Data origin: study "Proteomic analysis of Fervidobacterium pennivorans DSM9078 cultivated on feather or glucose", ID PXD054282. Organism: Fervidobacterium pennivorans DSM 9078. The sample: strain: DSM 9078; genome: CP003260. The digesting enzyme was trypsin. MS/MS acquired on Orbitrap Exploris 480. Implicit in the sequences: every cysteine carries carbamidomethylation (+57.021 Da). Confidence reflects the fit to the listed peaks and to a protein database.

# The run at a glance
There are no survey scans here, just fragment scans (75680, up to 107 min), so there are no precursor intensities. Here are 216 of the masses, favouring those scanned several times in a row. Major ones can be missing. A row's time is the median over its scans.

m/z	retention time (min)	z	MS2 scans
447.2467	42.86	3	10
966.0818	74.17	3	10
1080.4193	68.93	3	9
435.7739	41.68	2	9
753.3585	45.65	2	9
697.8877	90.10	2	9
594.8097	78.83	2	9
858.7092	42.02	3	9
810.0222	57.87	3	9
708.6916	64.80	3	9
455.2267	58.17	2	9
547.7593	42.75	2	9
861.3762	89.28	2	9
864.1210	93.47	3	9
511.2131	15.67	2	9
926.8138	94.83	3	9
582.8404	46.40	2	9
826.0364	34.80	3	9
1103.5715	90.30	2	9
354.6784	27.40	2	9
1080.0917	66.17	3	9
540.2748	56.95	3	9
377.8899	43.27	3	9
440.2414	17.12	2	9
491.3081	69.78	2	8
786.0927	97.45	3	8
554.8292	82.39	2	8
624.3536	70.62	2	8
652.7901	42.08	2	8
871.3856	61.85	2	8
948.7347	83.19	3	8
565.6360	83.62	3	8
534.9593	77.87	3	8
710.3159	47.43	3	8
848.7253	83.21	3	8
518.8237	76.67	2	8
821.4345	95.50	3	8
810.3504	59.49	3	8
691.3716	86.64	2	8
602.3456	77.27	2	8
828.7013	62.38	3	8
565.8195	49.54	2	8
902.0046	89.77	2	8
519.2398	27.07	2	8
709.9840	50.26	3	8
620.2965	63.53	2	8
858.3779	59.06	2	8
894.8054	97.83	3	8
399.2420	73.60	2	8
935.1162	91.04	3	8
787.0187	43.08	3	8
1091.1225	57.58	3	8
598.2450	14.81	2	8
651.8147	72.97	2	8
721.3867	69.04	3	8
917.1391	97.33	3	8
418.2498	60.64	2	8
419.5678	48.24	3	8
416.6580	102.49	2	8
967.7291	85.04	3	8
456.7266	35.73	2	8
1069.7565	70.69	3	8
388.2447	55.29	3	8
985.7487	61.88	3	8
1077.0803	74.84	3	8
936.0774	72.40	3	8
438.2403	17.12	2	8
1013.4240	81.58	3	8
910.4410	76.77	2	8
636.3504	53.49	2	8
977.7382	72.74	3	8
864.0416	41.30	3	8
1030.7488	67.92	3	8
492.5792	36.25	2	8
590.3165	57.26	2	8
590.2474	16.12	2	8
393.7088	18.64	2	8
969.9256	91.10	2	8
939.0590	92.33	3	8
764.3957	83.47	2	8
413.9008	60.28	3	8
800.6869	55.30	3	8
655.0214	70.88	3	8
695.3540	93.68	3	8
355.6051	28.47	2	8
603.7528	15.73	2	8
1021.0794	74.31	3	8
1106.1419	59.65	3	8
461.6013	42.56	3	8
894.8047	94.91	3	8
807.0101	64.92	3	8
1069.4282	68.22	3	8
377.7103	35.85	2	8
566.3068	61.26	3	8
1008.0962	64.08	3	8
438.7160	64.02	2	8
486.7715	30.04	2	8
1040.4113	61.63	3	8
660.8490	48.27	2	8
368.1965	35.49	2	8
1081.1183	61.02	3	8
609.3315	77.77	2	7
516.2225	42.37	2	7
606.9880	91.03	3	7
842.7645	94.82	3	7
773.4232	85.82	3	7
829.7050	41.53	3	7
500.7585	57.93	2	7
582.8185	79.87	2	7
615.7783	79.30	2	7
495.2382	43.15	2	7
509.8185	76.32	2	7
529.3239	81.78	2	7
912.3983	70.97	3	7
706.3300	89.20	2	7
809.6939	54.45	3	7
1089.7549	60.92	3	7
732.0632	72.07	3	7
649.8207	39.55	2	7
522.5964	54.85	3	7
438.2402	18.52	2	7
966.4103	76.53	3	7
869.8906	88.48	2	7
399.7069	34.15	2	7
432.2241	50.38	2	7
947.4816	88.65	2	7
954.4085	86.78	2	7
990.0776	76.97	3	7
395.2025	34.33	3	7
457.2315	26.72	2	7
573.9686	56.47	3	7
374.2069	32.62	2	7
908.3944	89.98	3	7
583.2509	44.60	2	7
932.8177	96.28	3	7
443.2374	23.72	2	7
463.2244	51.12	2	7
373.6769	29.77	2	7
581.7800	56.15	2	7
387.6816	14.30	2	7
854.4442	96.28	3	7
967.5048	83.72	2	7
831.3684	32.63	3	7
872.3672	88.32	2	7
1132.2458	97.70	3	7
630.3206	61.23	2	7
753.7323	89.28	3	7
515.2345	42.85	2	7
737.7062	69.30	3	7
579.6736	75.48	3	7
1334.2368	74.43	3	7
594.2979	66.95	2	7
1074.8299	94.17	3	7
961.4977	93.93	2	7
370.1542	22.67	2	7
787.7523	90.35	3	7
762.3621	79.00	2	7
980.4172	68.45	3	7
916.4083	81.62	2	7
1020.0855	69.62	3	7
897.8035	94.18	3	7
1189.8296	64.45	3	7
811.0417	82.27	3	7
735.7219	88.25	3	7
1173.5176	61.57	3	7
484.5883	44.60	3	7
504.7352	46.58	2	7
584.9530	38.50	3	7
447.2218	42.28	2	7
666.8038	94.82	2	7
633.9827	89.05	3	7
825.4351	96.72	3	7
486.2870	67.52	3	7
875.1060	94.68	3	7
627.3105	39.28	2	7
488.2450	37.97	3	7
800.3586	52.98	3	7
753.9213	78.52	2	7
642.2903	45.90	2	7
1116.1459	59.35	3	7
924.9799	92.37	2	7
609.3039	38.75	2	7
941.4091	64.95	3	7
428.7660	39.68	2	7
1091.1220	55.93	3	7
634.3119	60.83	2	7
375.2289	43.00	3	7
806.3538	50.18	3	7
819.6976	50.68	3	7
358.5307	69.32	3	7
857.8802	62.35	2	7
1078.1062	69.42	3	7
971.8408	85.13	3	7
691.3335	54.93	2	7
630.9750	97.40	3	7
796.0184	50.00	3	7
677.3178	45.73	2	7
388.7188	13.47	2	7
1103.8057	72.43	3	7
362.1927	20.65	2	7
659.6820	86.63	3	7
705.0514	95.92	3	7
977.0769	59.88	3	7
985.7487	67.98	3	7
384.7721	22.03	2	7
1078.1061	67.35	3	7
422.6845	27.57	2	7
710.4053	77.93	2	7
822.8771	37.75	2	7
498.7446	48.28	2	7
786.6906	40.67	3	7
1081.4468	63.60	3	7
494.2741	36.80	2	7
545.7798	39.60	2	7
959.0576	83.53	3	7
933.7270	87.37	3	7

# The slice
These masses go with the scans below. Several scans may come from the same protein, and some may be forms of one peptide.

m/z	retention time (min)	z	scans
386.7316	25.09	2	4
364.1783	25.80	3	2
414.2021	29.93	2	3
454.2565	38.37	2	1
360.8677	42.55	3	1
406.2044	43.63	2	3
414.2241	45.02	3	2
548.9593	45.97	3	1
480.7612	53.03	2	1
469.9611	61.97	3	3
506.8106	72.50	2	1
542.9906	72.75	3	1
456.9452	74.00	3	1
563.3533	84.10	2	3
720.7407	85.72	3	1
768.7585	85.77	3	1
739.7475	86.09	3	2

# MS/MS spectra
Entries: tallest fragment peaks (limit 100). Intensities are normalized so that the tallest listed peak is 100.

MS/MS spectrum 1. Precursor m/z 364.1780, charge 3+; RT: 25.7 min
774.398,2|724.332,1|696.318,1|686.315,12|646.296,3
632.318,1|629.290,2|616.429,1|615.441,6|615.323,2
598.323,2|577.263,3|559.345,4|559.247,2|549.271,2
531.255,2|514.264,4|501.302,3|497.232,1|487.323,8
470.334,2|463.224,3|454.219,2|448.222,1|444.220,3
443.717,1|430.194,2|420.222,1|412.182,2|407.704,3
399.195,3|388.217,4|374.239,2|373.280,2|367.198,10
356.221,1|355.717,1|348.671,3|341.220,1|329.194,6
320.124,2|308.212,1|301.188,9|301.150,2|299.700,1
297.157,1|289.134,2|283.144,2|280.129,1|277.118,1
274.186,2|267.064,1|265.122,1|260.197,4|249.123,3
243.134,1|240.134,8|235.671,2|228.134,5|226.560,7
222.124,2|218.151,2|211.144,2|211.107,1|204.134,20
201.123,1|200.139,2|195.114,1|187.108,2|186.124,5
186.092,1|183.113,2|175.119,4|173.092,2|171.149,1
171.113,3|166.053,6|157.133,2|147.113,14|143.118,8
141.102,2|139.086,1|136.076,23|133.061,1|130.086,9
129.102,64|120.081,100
Ranking:
#1 FEKGDFYGK (almost certain)
Interpreted peaks: 120.081: imm. F, 129.102: y1-H2O, 130.086: y1-NH3, 136.076: imm. Y, 147.113: y1, 186.124: y2-H2O, 187.108: y2-NH3, 204.134: y2, 249.123: a2, 277.118: b2, 280.129: b5-H2O²⁺, 289.134: b5²⁺, 301.150: int. KGD, 320.124: int. GDF, 367.198: y3, 399.195: y7-NH3²⁺, 407.704: y7²⁺, 430.194: int. EKGD, 444.220: b4-H2O, 448.222: int. KGDF, 463.224: y8-H2O²⁺, 514.264: y4, 559.247: b5-H2O, 577.263: b5, 629.290: y5, 686.315: y6, 724.332: b6

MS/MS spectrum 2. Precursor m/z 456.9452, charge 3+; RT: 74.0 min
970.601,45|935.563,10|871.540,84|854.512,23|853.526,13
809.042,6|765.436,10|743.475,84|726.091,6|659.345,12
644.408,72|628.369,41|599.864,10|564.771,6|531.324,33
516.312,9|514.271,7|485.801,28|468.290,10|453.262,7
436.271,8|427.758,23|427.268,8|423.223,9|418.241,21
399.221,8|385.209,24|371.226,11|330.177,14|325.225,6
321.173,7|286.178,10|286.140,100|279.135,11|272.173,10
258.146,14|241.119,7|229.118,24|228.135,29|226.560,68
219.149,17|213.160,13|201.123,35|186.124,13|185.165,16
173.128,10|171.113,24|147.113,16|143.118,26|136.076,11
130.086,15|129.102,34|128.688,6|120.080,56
Ranking:
#1 LGDIVQVLIRDK (almost certain)
Interpreted peaks: 129.102: y1-H2O, 130.086: y1-NH3, 143.118: a2, 147.113: y1, 171.113: b2, 185.165: int. IV-CO, 201.123: int. DI-CO, 213.160: int. IV, 228.135: int. VQ, 229.118: int. DI, 258.146: a3, 286.140: b3, 371.226: a4, 385.209: int. GDIV, 399.221: b4, 418.241: y3, 427.268: y7-H2O²⁺, 427.758: y7-NH3²⁺, 436.271: y7²⁺, 485.801: y8²⁺, 531.324: y4, 599.864: y10²⁺, 628.369: y11²⁺, 644.408: y5, 743.475: y6, 853.526: y7-H2O, 854.512: y7-NH3, 871.540: y7, 970.601: y8

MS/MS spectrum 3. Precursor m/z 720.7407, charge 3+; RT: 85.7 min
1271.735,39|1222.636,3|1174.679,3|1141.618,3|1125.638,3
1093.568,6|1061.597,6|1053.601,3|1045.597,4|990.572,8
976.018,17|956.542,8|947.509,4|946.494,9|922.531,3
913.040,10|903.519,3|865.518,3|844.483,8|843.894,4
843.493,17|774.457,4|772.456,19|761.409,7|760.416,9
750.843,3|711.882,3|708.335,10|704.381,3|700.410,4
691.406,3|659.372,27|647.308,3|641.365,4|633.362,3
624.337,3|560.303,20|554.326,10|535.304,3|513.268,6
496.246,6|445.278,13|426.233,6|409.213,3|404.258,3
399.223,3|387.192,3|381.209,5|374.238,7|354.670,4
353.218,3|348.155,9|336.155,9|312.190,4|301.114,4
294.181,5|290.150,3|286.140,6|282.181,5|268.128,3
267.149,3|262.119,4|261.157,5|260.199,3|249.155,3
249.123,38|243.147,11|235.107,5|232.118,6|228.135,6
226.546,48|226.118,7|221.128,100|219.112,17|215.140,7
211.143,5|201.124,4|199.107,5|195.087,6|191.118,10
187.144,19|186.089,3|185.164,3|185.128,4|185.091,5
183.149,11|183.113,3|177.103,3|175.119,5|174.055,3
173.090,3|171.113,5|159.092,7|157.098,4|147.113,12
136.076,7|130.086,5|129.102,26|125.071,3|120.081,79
Ranking:
#1 TFSPTLNKPIAFALVDANIK (almost certain)
Interpreted peaks: 120.081: imm. F, 129.102: y1-H2O, 130.086: y1-NH3, 147.113: y1, 157.098: int. SP-CO, 171.113: int. PT-CO, 183.149: int. PI-CO, 185.091: int. SP, 185.128: int. IA, 186.089: int. AN, 187.144: int. TL-CO, 191.118: int. AF-CO, 199.107: int. PT, 211.143: int. PI, 215.140: int. TL, 219.112: int. AF, 221.128: a2, 228.135: int. LN, 235.107: int. FS, 243.147: int. NK, 249.123: b2, 260.199: y2, 268.128: int. SPT-H2O, 282.181: int. PIA, 286.140: int. SPT, 290.150: int. AFA, 294.181: int. PTL-H2O, 301.114: int. DAN, 312.190: int. PTL, 336.155: b3, 374.238: y3, 399.223: int. SPTL, 426.233: int. PTLN, 445.278: y4, 554.326: int. PTLNK, 560.303: y5, 641.365: y6-H2O, 659.372: y6, 691.406: y13-H2O²⁺, 700.410: y13²⁺, 772.456: y7, 843.493: y8, 913.040: y17²⁺, 956.542: y18²⁺, 990.572: y9, 1061.597: y10, 1174.679: y11, 1271.735: y12

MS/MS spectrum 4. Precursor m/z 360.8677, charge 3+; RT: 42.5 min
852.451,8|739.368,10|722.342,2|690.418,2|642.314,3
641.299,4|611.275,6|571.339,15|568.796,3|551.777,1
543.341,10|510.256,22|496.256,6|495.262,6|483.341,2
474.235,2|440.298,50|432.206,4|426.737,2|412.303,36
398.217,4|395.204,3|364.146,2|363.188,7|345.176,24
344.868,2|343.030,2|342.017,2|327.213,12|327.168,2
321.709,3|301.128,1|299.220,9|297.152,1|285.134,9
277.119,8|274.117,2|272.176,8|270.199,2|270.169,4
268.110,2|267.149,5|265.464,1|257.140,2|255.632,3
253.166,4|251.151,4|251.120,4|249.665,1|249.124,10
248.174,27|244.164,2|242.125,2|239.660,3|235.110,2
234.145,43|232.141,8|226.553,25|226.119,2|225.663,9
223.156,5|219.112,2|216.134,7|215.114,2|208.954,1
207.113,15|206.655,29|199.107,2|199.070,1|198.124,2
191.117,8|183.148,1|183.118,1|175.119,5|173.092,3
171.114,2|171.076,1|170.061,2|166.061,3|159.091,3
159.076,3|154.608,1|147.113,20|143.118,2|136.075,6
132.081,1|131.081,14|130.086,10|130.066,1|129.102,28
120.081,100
Ranking:
#1 LRGLMFESK (almost certain)
Interpreted peaks: 120.081: imm. F, 129.102: y1-H2O, 130.086: y1-NH3, 143.118: int. GL-CO, 147.113: y1, 171.114: int. GL, 173.092: y3-H2O²⁺, 216.134: y2-H2O, 234.145: y2, 249.124: int. FE-CO, 253.166: b2-NH3, 255.632: y4²⁺, 277.119: int. FE, 299.220: a3, 327.213: b3, 345.176: y3-H2O, 363.188: y3, 412.303: a4, 440.298: b4, 510.256: y4, 543.341: a5, 571.339: b5, 641.299: y5

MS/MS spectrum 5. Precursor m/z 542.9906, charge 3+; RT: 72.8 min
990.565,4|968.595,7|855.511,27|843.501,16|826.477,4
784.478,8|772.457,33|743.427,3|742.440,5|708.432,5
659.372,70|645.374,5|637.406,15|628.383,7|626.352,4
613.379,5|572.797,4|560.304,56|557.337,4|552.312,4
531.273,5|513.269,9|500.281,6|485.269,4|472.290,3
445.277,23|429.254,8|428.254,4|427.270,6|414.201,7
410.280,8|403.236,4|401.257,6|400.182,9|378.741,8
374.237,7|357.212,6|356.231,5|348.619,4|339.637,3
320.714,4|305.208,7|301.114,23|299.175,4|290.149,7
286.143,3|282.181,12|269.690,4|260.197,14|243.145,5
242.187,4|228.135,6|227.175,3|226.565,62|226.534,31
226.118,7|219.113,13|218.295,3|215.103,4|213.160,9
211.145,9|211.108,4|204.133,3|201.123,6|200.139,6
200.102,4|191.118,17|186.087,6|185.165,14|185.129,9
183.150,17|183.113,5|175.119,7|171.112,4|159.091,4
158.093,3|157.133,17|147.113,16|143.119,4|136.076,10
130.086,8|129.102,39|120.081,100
Relative to scan 3, the neutral mass is about 533.25 Da lighter. Recurring here: scan 3's y2, y3, y4, y5, y6, y7, y8 and y9.
Ranking:
#1 LNKPIAFALVDANIK (almost certain)
Interpreted peaks: 120.081: imm. F, 129.102: y1-H2O, 130.086: y1-NH3, 147.113: y1, 157.133: int. IA-CO, 158.093: int. AN-CO, 183.150: int. PI-CO, 185.129: int. IA, 185.165: int. LV-CO, 186.087: int. AN, 191.118: int. AF-CO, 200.139: a2, 211.108: b2-NH3, 211.145: int. PI, 213.160: int. LV, 215.103: int. VD, 219.113: int. AF, 228.135: b2, 242.187: y2-H2O, 243.145: int. NK, 260.197: y2, 282.181: int. PIA, 286.143: int. VDA, 290.149: int. AFA, 301.114: int. DAN, 356.231: b3, 357.212: y3-NH3, 374.237: y3, 400.182: int. VDAN, 403.236: int. IAFA, 410.280: int. KPIA, 414.201: int. DANI, 427.270: y4-H2O, 428.254: b8²⁺, 429.254: int. PIAF, 445.277: y4, 560.304: y5, 637.406: b6, 659.372: y6, 772.457: y7, 784.478: b7, 826.477: y8-NH3, 843.501: y8, 855.511: b8, 968.595: b9, 990.565: y9

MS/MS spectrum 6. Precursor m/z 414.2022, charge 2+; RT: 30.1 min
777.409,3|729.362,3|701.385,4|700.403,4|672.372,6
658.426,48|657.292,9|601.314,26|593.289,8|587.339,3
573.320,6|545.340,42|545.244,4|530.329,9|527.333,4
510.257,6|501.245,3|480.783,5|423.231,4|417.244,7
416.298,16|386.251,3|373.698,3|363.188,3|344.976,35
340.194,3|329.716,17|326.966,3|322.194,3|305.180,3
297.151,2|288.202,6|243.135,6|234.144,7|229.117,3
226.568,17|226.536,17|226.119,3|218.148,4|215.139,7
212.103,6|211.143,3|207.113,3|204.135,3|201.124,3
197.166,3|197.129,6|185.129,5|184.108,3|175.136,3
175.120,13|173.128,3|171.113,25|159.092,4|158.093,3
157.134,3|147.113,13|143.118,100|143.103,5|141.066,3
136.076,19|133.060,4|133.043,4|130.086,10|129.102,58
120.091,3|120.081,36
Against scan 4, this peptide measures about 253.19 Da lighter. Recurring here: scan 4's y1, y2, y3 and y4.
Ranking:
#1 GLM(+15.99)FESK (almost certain)
Interpreted peaks: 120.081: imm. F, 129.102: y1-H2O, 130.086: y1-NH3, 143.118: a2, 147.113: y1, 171.113: b2, 234.144: y2, 363.188: y3, 510.257: y4, 593.289: y5-CH4SO, 657.292: y5

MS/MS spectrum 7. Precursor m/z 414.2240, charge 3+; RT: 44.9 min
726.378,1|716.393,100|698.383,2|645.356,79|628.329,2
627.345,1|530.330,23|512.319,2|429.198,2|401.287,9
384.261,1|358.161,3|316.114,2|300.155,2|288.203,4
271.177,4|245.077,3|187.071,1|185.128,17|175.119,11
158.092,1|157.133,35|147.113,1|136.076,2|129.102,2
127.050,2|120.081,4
Ranking:
#1 GDFYGKEALLK (about even)
Interpreted peaks: 120.081: imm. F, 129.102: y1-H2O, 136.076: imm. Y, 147.113: y1

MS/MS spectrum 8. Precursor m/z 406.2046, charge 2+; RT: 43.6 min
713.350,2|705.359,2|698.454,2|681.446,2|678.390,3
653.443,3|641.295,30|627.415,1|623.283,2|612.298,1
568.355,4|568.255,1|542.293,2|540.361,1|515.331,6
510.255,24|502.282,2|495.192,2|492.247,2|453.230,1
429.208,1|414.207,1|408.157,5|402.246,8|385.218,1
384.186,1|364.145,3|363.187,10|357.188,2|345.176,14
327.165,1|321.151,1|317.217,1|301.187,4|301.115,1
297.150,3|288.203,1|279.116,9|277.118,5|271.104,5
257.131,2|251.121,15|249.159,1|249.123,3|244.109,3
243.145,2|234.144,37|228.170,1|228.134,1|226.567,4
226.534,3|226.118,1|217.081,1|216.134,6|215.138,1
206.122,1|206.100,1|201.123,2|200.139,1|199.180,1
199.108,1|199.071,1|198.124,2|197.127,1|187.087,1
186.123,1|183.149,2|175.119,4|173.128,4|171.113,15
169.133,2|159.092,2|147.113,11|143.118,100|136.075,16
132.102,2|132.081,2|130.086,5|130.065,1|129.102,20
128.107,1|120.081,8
Against scan 6, this peptide measures about 16.00 Da lighter. The peaks in common include that scan's b2, y1, y2, y3 and y4. Moved by the same mass: that scan's y5 to 641.295.
Ranking:
#1 GLMFESK (highly likely)
Interpreted peaks: 120.081: imm. F, 129.102: y1-H2O, 130.086: y1-NH3, 143.118: a2, 147.113: y1, 171.113: b2, 199.071: int. ES-H2O, 216.134: y2-H2O, 217.081: int. ES, 234.144: y2, 249.123: int. FE-CO, 251.121: int. MF-CO, 277.118: int. FE, 279.116: int. MF, 321.151: y5²⁺, 345.176: y3-H2O, 363.187: y3, 408.157: int. MFE, 492.247: y4-H2O, 495.192: int. MFES, 510.255: y4, 623.283: y5-H2O, 641.295: y5

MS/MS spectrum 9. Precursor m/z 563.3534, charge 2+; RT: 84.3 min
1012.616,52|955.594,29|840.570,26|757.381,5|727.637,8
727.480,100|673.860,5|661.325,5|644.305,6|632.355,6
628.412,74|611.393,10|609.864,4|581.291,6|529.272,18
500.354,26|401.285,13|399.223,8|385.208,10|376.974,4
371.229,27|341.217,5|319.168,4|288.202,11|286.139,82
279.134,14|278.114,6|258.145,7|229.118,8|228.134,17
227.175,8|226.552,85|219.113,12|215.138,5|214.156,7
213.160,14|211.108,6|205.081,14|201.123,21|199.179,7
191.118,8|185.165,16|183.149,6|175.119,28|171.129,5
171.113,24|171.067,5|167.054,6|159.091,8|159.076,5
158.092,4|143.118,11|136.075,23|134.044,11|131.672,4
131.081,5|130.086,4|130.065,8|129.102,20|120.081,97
Compared with scan 2, the neutral mass is about 243.12 Da lighter. Shared peaks include scan 2's b2, b3 and b4. Moved by the same mass: scan 2's y3 to 175.119 (y1 here), y4 to 288.202 (y2 here), y5 to 401.285 (y3 here), y6 to 500.354 (y4 here), y7 to 628.412 (y5 here).
Ranking:
#1 LGDIVQVLIR (almost certain)
Interpreted peaks: 143.118: a2, 158.092: y1-NH3, 171.113: b2, 175.119: y1, 185.165: int. IV-CO, 199.179: int. LI-CO, 201.123: int. DI-CO, 213.160: int. IV, 227.175: int. LI, 228.134: int. VQ, 229.118: int. DI, 258.145: a3, 286.139: b3, 288.202: y2, 341.217: int. IVQ, 371.229: a4, 385.208: int. GDIV, 399.223: b4, 401.285: y3, 500.354: y4, 611.393: y5-NH3, 628.412: y5, 727.480: y6, 840.570: y7, 955.594: y8, 1012.616: y9

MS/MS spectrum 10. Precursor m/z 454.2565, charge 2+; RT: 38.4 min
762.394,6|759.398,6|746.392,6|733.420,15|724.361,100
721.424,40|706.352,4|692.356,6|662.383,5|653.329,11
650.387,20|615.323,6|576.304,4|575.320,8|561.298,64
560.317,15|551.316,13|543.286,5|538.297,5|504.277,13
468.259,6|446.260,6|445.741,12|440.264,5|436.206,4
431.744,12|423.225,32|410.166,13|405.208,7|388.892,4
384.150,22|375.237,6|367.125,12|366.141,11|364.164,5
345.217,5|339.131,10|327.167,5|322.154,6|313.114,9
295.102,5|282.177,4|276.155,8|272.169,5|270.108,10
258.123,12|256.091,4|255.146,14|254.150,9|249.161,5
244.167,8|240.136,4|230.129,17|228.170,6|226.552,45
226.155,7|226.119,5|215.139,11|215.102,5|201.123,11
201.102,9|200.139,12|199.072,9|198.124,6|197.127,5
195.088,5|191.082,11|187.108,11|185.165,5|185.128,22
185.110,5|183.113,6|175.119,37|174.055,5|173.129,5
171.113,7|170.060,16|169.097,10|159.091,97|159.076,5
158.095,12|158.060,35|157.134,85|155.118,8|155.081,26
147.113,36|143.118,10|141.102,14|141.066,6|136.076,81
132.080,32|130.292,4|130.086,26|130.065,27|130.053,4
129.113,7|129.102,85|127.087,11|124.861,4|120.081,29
Ranking:
#1 WAVKFEK (almost certain)
Interpreted peaks: 120.081: imm. F, 129.102: y1-H2O, 130.086: y1-NH3, 147.113: y1, 159.091: imm. W, 230.129: a2, 258.123: b2, 276.155: y2, 375.237: int. VKF, 423.225: y3, 445.741: parent-NH3²⁺, 468.259: b4-NH3, 551.316: y4, 615.323: b5-NH3, 650.387: y5, 721.424: y6

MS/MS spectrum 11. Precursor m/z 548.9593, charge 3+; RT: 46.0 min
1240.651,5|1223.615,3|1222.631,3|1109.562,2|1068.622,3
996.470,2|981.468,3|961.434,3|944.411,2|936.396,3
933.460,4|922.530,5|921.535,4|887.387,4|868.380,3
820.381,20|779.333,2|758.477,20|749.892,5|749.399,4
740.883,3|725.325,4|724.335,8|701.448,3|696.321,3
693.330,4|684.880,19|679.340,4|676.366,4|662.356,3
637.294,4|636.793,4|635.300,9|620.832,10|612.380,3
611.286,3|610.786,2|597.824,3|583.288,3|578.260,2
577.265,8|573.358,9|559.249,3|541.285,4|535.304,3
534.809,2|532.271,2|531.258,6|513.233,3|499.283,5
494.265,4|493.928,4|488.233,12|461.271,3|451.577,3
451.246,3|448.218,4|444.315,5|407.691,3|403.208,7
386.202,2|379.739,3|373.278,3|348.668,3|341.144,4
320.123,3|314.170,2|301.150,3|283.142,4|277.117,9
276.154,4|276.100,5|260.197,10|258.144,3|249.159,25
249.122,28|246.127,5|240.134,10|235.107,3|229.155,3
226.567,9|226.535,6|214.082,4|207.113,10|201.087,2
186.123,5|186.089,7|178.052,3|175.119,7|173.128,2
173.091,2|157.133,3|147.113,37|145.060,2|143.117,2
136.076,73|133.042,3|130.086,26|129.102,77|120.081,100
Compared with scan 1, the neutral mass is about 554.34 Da heavier. Shared peaks include scan 1's b2, b5, b6 and y1. Shifted by that mass, divided by the ion's charge: that scan's y2 to 758.477 (y7 here), y3 to 921.535 (y8 here), y4 to 1068.622 (y9 here), y6 to 1240.651 (y11 here), y7²⁺ to 684.880 (y12²⁺ here).
Ranking:
#1 FEKGDFYGKEALLK (almost certain)
Interpreted peaks: 120.081: imm. F, 129.102: y1-H2O, 130.086: y1-NH3, 136.076: imm. Y, 147.113: y1, 173.091: int. EA-CO, 186.123: int. KG, 201.087: int. EA, 240.134: int. EK-H2O, 249.122: a2, 258.144: int. EK, 260.197: y2, 277.117: b2, 301.150: int. KGD, 314.170: int. EAL, 320.123: int. GDF, 373.278: y3, 379.739: y7²⁺, 386.202: int. GKEA, 444.315: y4, 448.218: int. KGDF, 461.271: y8²⁺, 534.809: y9²⁺, 559.249: b5-H2O, 573.358: y5, 577.265: b5, 620.832: y11²⁺, 636.793: b11²⁺, 637.294: b11²⁺+i, 676.366: y12-NH3²⁺, 684.880: y12²⁺, 693.330: b12²⁺, 701.448: y6, 724.335: b6, 740.883: b13-H2O²⁺, 749.399: y13²⁺, 749.892: b13²⁺, 758.477: y7, 887.387: b7, 921.535: y8, 944.411: b8, 1068.622: y9, 1222.631: y11-H2O, 1223.615: y11-NH3, 1240.651: y11

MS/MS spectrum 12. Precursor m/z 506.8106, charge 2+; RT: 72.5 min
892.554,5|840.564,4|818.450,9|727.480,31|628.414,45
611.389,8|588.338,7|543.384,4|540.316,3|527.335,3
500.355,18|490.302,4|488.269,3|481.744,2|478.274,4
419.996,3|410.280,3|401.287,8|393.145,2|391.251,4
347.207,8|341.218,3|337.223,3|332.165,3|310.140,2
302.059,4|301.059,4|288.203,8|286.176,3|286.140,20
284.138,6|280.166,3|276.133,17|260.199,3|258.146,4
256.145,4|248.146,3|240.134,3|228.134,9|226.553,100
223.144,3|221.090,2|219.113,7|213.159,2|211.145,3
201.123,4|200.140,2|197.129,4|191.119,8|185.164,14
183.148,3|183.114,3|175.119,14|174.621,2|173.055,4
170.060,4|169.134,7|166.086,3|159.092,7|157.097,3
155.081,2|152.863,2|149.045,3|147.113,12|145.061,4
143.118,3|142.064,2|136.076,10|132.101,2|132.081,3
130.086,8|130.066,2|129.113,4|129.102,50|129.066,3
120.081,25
Relative to scan 9, the neutral mass is about 113.09 Da lighter. The peaks in common include that scan's y1, y2, y3, y4, y5, y6 and y7. Shifted by that mass: scan 9's b3 to 173.055 (b2 here), b4 to 286.140 (b3 here).
Ranking:
#1 GDIVQVLIR (almost certain)
Interpreted peaks: 129.113: imm. R, 145.061: a2, 173.055: b2, 175.119: y1, 258.146: a3, 286.140: b3, 288.203: y2, 341.218: int. IVQ, 401.287: y3, 500.355: y4, 611.389: y5-NH3, 628.414: y5, 727.480: y6, 840.564: y7

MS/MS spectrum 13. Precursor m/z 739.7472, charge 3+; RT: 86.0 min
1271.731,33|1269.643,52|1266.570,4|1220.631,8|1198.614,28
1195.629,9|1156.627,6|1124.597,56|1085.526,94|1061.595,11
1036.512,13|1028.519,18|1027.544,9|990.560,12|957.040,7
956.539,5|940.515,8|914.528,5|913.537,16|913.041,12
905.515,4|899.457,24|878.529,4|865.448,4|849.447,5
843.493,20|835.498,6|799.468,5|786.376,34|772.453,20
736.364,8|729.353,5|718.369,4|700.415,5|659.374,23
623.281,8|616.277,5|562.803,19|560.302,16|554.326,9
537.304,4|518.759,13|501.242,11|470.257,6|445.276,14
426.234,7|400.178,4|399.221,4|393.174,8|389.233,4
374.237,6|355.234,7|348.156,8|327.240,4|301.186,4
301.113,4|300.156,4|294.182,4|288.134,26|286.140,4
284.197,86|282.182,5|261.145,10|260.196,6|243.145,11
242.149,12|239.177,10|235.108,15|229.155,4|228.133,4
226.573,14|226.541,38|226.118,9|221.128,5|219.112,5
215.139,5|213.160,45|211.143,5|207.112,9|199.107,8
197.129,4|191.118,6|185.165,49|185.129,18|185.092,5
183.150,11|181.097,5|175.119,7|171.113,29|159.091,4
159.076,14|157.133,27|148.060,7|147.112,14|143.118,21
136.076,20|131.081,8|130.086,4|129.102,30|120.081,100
Compared with scan 3, the neutral mass is about 57.02 Da heavier. Recurring here: that scan's y6, y7, y8, y9, y10, y12, y13²⁺ and y18²⁺. Shifted by that mass: scan 3's b3 to 393.174 (b4 here).
Ranking:
#1 GTFSPTLNKPIAFALVDANIK (almost certain)
Interpreted peaks: 120.081: imm. F, 129.102: y1-H2O, 130.086: y1-NH3, 131.081: a2, 147.112: y1, 159.076: b2, 260.196: y2, 282.182: int. PIA, 284.197: int. ALV, 286.140: int. SPT, 288.134: b3-H2O, 301.113: int. DAN, 374.237: y3, 393.174: b4, 399.221: int. SPTL, 400.178: int. VDAN, 426.234: int. PTLN, 445.276: y4, 554.326: int. PTLNK, 560.302: y5, 659.374: y6, 700.415: y13²⁺, 772.453: y7, 843.493: y8, 956.539: y18²⁺, 957.040: y18²⁺+i, 990.560: y9, 1027.544: b20-NH3²⁺, 1061.595: y10, 1156.627: b11, 1271.731: y12

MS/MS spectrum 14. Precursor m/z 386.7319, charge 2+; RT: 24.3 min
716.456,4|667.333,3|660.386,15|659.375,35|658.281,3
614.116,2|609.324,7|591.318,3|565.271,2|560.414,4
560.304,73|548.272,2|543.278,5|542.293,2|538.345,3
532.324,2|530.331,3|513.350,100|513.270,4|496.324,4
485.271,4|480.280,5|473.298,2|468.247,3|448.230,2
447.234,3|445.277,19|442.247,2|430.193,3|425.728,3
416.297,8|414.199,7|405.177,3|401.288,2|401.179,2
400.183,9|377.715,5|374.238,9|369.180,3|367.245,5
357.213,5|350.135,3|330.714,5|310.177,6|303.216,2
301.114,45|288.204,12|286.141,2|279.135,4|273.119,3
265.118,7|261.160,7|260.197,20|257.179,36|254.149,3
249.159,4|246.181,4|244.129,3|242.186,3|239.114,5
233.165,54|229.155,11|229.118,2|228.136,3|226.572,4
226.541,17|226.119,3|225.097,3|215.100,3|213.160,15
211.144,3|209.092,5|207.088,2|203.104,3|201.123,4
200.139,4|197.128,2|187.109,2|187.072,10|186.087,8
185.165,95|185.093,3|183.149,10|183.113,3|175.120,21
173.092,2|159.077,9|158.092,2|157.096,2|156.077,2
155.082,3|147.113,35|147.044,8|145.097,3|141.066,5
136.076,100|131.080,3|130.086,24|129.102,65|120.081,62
Compared with scan 5, the neutral mass is about 854.50 Da lighter. The peaks in common include that scan's y1, y2, y3, y4, y5 and y6.
Ranking:
#1 LVDANIK (almost certain)
Interpreted peaks: 129.102: y1-H2O, 130.086: y1-NH3, 147.113: y1, 185.165: a2, 213.160: b2, 242.186: y2-H2O, 260.197: y2, 286.141: int. VDA, 301.114: int. DAN, 310.177: b3-H2O, 357.213: y3-NH3, 374.238: y3, 400.183: int. VDAN, 414.199: int. DANI, 445.277: y4, 485.271: a5, 513.270: b5, 542.293: y5-H2O, 543.278: y5-NH3, 560.304: y5, 609.324: b6-NH3, 659.375: y6

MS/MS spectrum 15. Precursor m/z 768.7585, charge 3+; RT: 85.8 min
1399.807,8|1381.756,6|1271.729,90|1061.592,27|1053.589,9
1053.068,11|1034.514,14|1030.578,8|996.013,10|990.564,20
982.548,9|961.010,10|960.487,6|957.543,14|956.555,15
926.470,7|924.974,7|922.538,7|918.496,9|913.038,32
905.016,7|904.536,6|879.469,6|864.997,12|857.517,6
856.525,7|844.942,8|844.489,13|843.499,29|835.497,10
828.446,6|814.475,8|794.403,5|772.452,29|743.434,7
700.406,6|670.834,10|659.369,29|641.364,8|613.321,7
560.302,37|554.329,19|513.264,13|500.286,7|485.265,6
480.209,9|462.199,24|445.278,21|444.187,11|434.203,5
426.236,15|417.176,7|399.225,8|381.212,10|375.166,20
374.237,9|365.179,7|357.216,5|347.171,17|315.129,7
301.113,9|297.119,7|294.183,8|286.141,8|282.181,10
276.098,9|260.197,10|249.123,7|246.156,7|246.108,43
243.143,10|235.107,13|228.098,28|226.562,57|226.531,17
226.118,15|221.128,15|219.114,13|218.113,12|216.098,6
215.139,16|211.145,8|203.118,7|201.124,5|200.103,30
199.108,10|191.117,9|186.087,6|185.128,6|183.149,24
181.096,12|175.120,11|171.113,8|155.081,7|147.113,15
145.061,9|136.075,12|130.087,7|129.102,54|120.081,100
Against scan 13, the neutral mass is about 87.03 Da heavier. Recurring here: that scan's y6, y7, y8, y9, y10, y12, y13²⁺ and y18²⁺. Shifted by that mass: that scan's b2 to 246.108 (b3 here), b4 to 480.209 (b5 here).
Ranking:
#1 SGTFSPTLNKPIAFALVDANIK (almost certain)
Interpreted peaks: 120.081: imm. F, 129.102: y1-H2O, 130.087: y1-NH3, 145.061: b2, 147.113: y1, 171.113: int. PT-CO, 181.096: int. PT-H2O, 183.149: int. PI-CO, 185.128: int. IA, 186.087: int. AN, 191.117: int. AF-CO, 199.108: int. PT, 211.145: int. PI, 215.139: int. TL, 218.113: a3, 219.114: int. AF, 221.128: int. TF-CO, 228.098: b3-H2O, 235.107: int. FS, 243.143: int. NK, 246.108: b3, 249.123: int. TF, 260.197: y2, 282.181: int. PIA, 286.141: int. SPT, 301.113: int. DAN, 357.216: y3-NH3, 374.237: y3, 375.166: b4-H2O, 399.225: int. SPTL, 426.236: int. PTLN, 445.278: y4, 462.199: b5-H2O, 480.209: b5, 500.286: int. PIAFA, 554.329: int. PTLNK, 560.302: y5, 613.321: b12-H2O²⁺, 641.364: y6-H2O, 659.369: y6, 700.406: y13²⁺, 772.452: y7, 843.499: y8, 904.536: y17-NH3²⁺, 913.038: y17²⁺, 956.555: y18²⁺, 990.564: y9, 1061.592: y10, 1271.729: y12, 1399.807: y13

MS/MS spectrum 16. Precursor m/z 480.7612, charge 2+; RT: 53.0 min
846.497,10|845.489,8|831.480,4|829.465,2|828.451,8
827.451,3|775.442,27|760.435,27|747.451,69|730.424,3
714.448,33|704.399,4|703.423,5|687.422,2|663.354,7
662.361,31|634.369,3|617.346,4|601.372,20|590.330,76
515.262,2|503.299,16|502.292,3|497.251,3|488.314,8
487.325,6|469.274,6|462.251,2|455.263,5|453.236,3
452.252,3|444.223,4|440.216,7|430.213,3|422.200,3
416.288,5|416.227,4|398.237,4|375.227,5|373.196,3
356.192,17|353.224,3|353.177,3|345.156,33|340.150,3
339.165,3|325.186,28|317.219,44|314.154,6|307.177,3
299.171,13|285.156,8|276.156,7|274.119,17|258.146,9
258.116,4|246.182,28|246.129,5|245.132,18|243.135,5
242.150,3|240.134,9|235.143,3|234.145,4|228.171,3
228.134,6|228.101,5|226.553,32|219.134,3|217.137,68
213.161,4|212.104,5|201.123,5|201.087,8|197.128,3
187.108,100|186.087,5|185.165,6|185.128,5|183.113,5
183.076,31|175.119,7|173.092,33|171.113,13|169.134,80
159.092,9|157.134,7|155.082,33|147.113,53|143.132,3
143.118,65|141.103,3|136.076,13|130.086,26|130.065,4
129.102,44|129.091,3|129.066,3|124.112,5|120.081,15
Ranking:
#1 EAGISWAVK (almost certain)
Interpreted peaks: 129.102: y1-H2O, 130.086: y1-NH3, 147.113: y1, 159.092: imm. W, 173.092: a2, 183.076: b2-H2O, 201.087: b2, 228.171: y2-H2O, 240.134: int. GIS-H2O, 242.150: int. AGI, 246.182: y2, 258.146: int. GIS, 317.219: y3, 345.156: int. SWA, 440.216: b5-H2O, 444.223: int. GISW, 503.299: y4, 590.330: y5, 703.423: y6, 760.435: y7, 831.480: y8

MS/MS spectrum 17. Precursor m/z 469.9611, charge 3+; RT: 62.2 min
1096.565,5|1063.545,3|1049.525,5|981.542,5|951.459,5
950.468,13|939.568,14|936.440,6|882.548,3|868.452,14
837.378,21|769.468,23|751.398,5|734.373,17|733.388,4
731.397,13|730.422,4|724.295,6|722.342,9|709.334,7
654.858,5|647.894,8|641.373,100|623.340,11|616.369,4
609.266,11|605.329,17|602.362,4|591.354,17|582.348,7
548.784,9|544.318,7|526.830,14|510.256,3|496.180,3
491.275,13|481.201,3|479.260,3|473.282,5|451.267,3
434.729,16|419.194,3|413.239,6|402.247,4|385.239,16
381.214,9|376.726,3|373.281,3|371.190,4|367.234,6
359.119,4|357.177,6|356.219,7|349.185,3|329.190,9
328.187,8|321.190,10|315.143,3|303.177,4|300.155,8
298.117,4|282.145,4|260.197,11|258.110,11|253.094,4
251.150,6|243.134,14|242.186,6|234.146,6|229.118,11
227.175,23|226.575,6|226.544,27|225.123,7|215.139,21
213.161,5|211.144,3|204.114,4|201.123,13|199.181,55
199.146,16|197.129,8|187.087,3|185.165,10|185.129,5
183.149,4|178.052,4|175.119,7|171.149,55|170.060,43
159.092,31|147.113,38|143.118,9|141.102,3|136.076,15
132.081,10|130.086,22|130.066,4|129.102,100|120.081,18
Ranking:
#1 LLEIGIKPAGLGAR (almost certain)
Interpreted peaks: 175.119: y1, 199.181: a2, 227.175: b2, 282.145: int. EIG-H2O, 300.155: int. EIG, 303.177: y3, 321.190: y7²⁺, 356.219: b3, 376.726: y8-NH3²⁺, 385.239: y8²⁺, 413.239: int. LEIG, 473.282: y5, 526.830: y11²⁺, 544.318: y6, 582.348: y12-H2O²⁺, 591.354: y12²⁺, 641.373: y7, 647.894: y13²⁺, 769.468: y8, 882.548: y9, 939.568: y10
Probably mixed in: VVLDLHDQDIIK/3 at m/z 469.93, with 147.113: y1, 199.146: b2, 260.197: y2, 373.281: y3, 616.369: y5, 731.397: y6, 868.452: y7, 1096.565: y9

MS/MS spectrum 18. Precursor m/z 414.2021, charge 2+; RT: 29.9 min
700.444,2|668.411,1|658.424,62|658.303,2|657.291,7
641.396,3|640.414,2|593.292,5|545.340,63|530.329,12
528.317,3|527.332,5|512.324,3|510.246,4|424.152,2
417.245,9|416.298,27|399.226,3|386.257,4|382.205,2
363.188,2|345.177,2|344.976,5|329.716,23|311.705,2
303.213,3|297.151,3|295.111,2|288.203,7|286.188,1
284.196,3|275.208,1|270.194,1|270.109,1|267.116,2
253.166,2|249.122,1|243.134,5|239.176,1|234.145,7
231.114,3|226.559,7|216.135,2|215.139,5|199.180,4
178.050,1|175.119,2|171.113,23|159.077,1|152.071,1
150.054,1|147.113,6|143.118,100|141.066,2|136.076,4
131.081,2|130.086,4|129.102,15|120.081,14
The same precursor as scan 6 and at about the same time. Shared peaks include that scan's b2, y1, y2, y3 and y5.
Ranking:
#1 GLM(+15.99)FESK (highly likely)
Interpreted peaks: 120.081: imm. F, 129.102: y1-H2O, 130.086: y1-NH3, 143.118: a2, 147.113: y1, 171.113: b2, 216.135: y2-H2O, 234.145: y2, 345.177: y3-H2O, 363.188: y3, 382.205: parent-CH4SO²⁺, 424.152: int. M(+15.99)FE, 593.292: y5-CH4SO, 657.291: y5

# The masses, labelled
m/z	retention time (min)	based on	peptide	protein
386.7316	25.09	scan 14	LVDANIK	gcvT
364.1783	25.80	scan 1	FEKGDFYGK	gcvT
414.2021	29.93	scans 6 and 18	GLM(+15.99)FESK	gcvT
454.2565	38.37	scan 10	WAVKFEK	gcvT
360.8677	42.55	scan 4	LRGLMFESK	gcvT
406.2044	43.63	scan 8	GLMFESK	gcvT
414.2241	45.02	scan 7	GDFYGKEALLK (uncertain)	gcvT, if the peptide is right
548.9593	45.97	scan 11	FEKGDFYGKEALLK	gcvT
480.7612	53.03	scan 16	EAGISWAVK	gcvT
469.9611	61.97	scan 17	LLEIGIKPAGLGAR	gcvT
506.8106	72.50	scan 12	GDIVQVLIR	gcvT
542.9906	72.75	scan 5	LNKPIAFALVDANIK	gcvT
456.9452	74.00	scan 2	LGDIVQVLIRDK	gcvT
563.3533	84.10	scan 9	LGDIVQVLIR	gcvT
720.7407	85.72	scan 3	TFSPTLNKPIAFALVDANIK	gcvT
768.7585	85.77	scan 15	SGTFSPTLNKPIAFALVDANIK	gcvT
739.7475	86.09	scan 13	GTFSPTLNKPIAFALVDANIK	gcvT

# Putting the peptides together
- Scans 1, 2, 3, 4, 5, 6, 8, 9, 10, 11, 12, 13, 14, 15, 16, 17 and 18: 15 peptides of Aminomethyltransferase (gcvT, H9UCE8). These scans cover residues 304-317, 341-363, 373-381 and 402-435 of its 455 residues. Scan 7 may belong here too.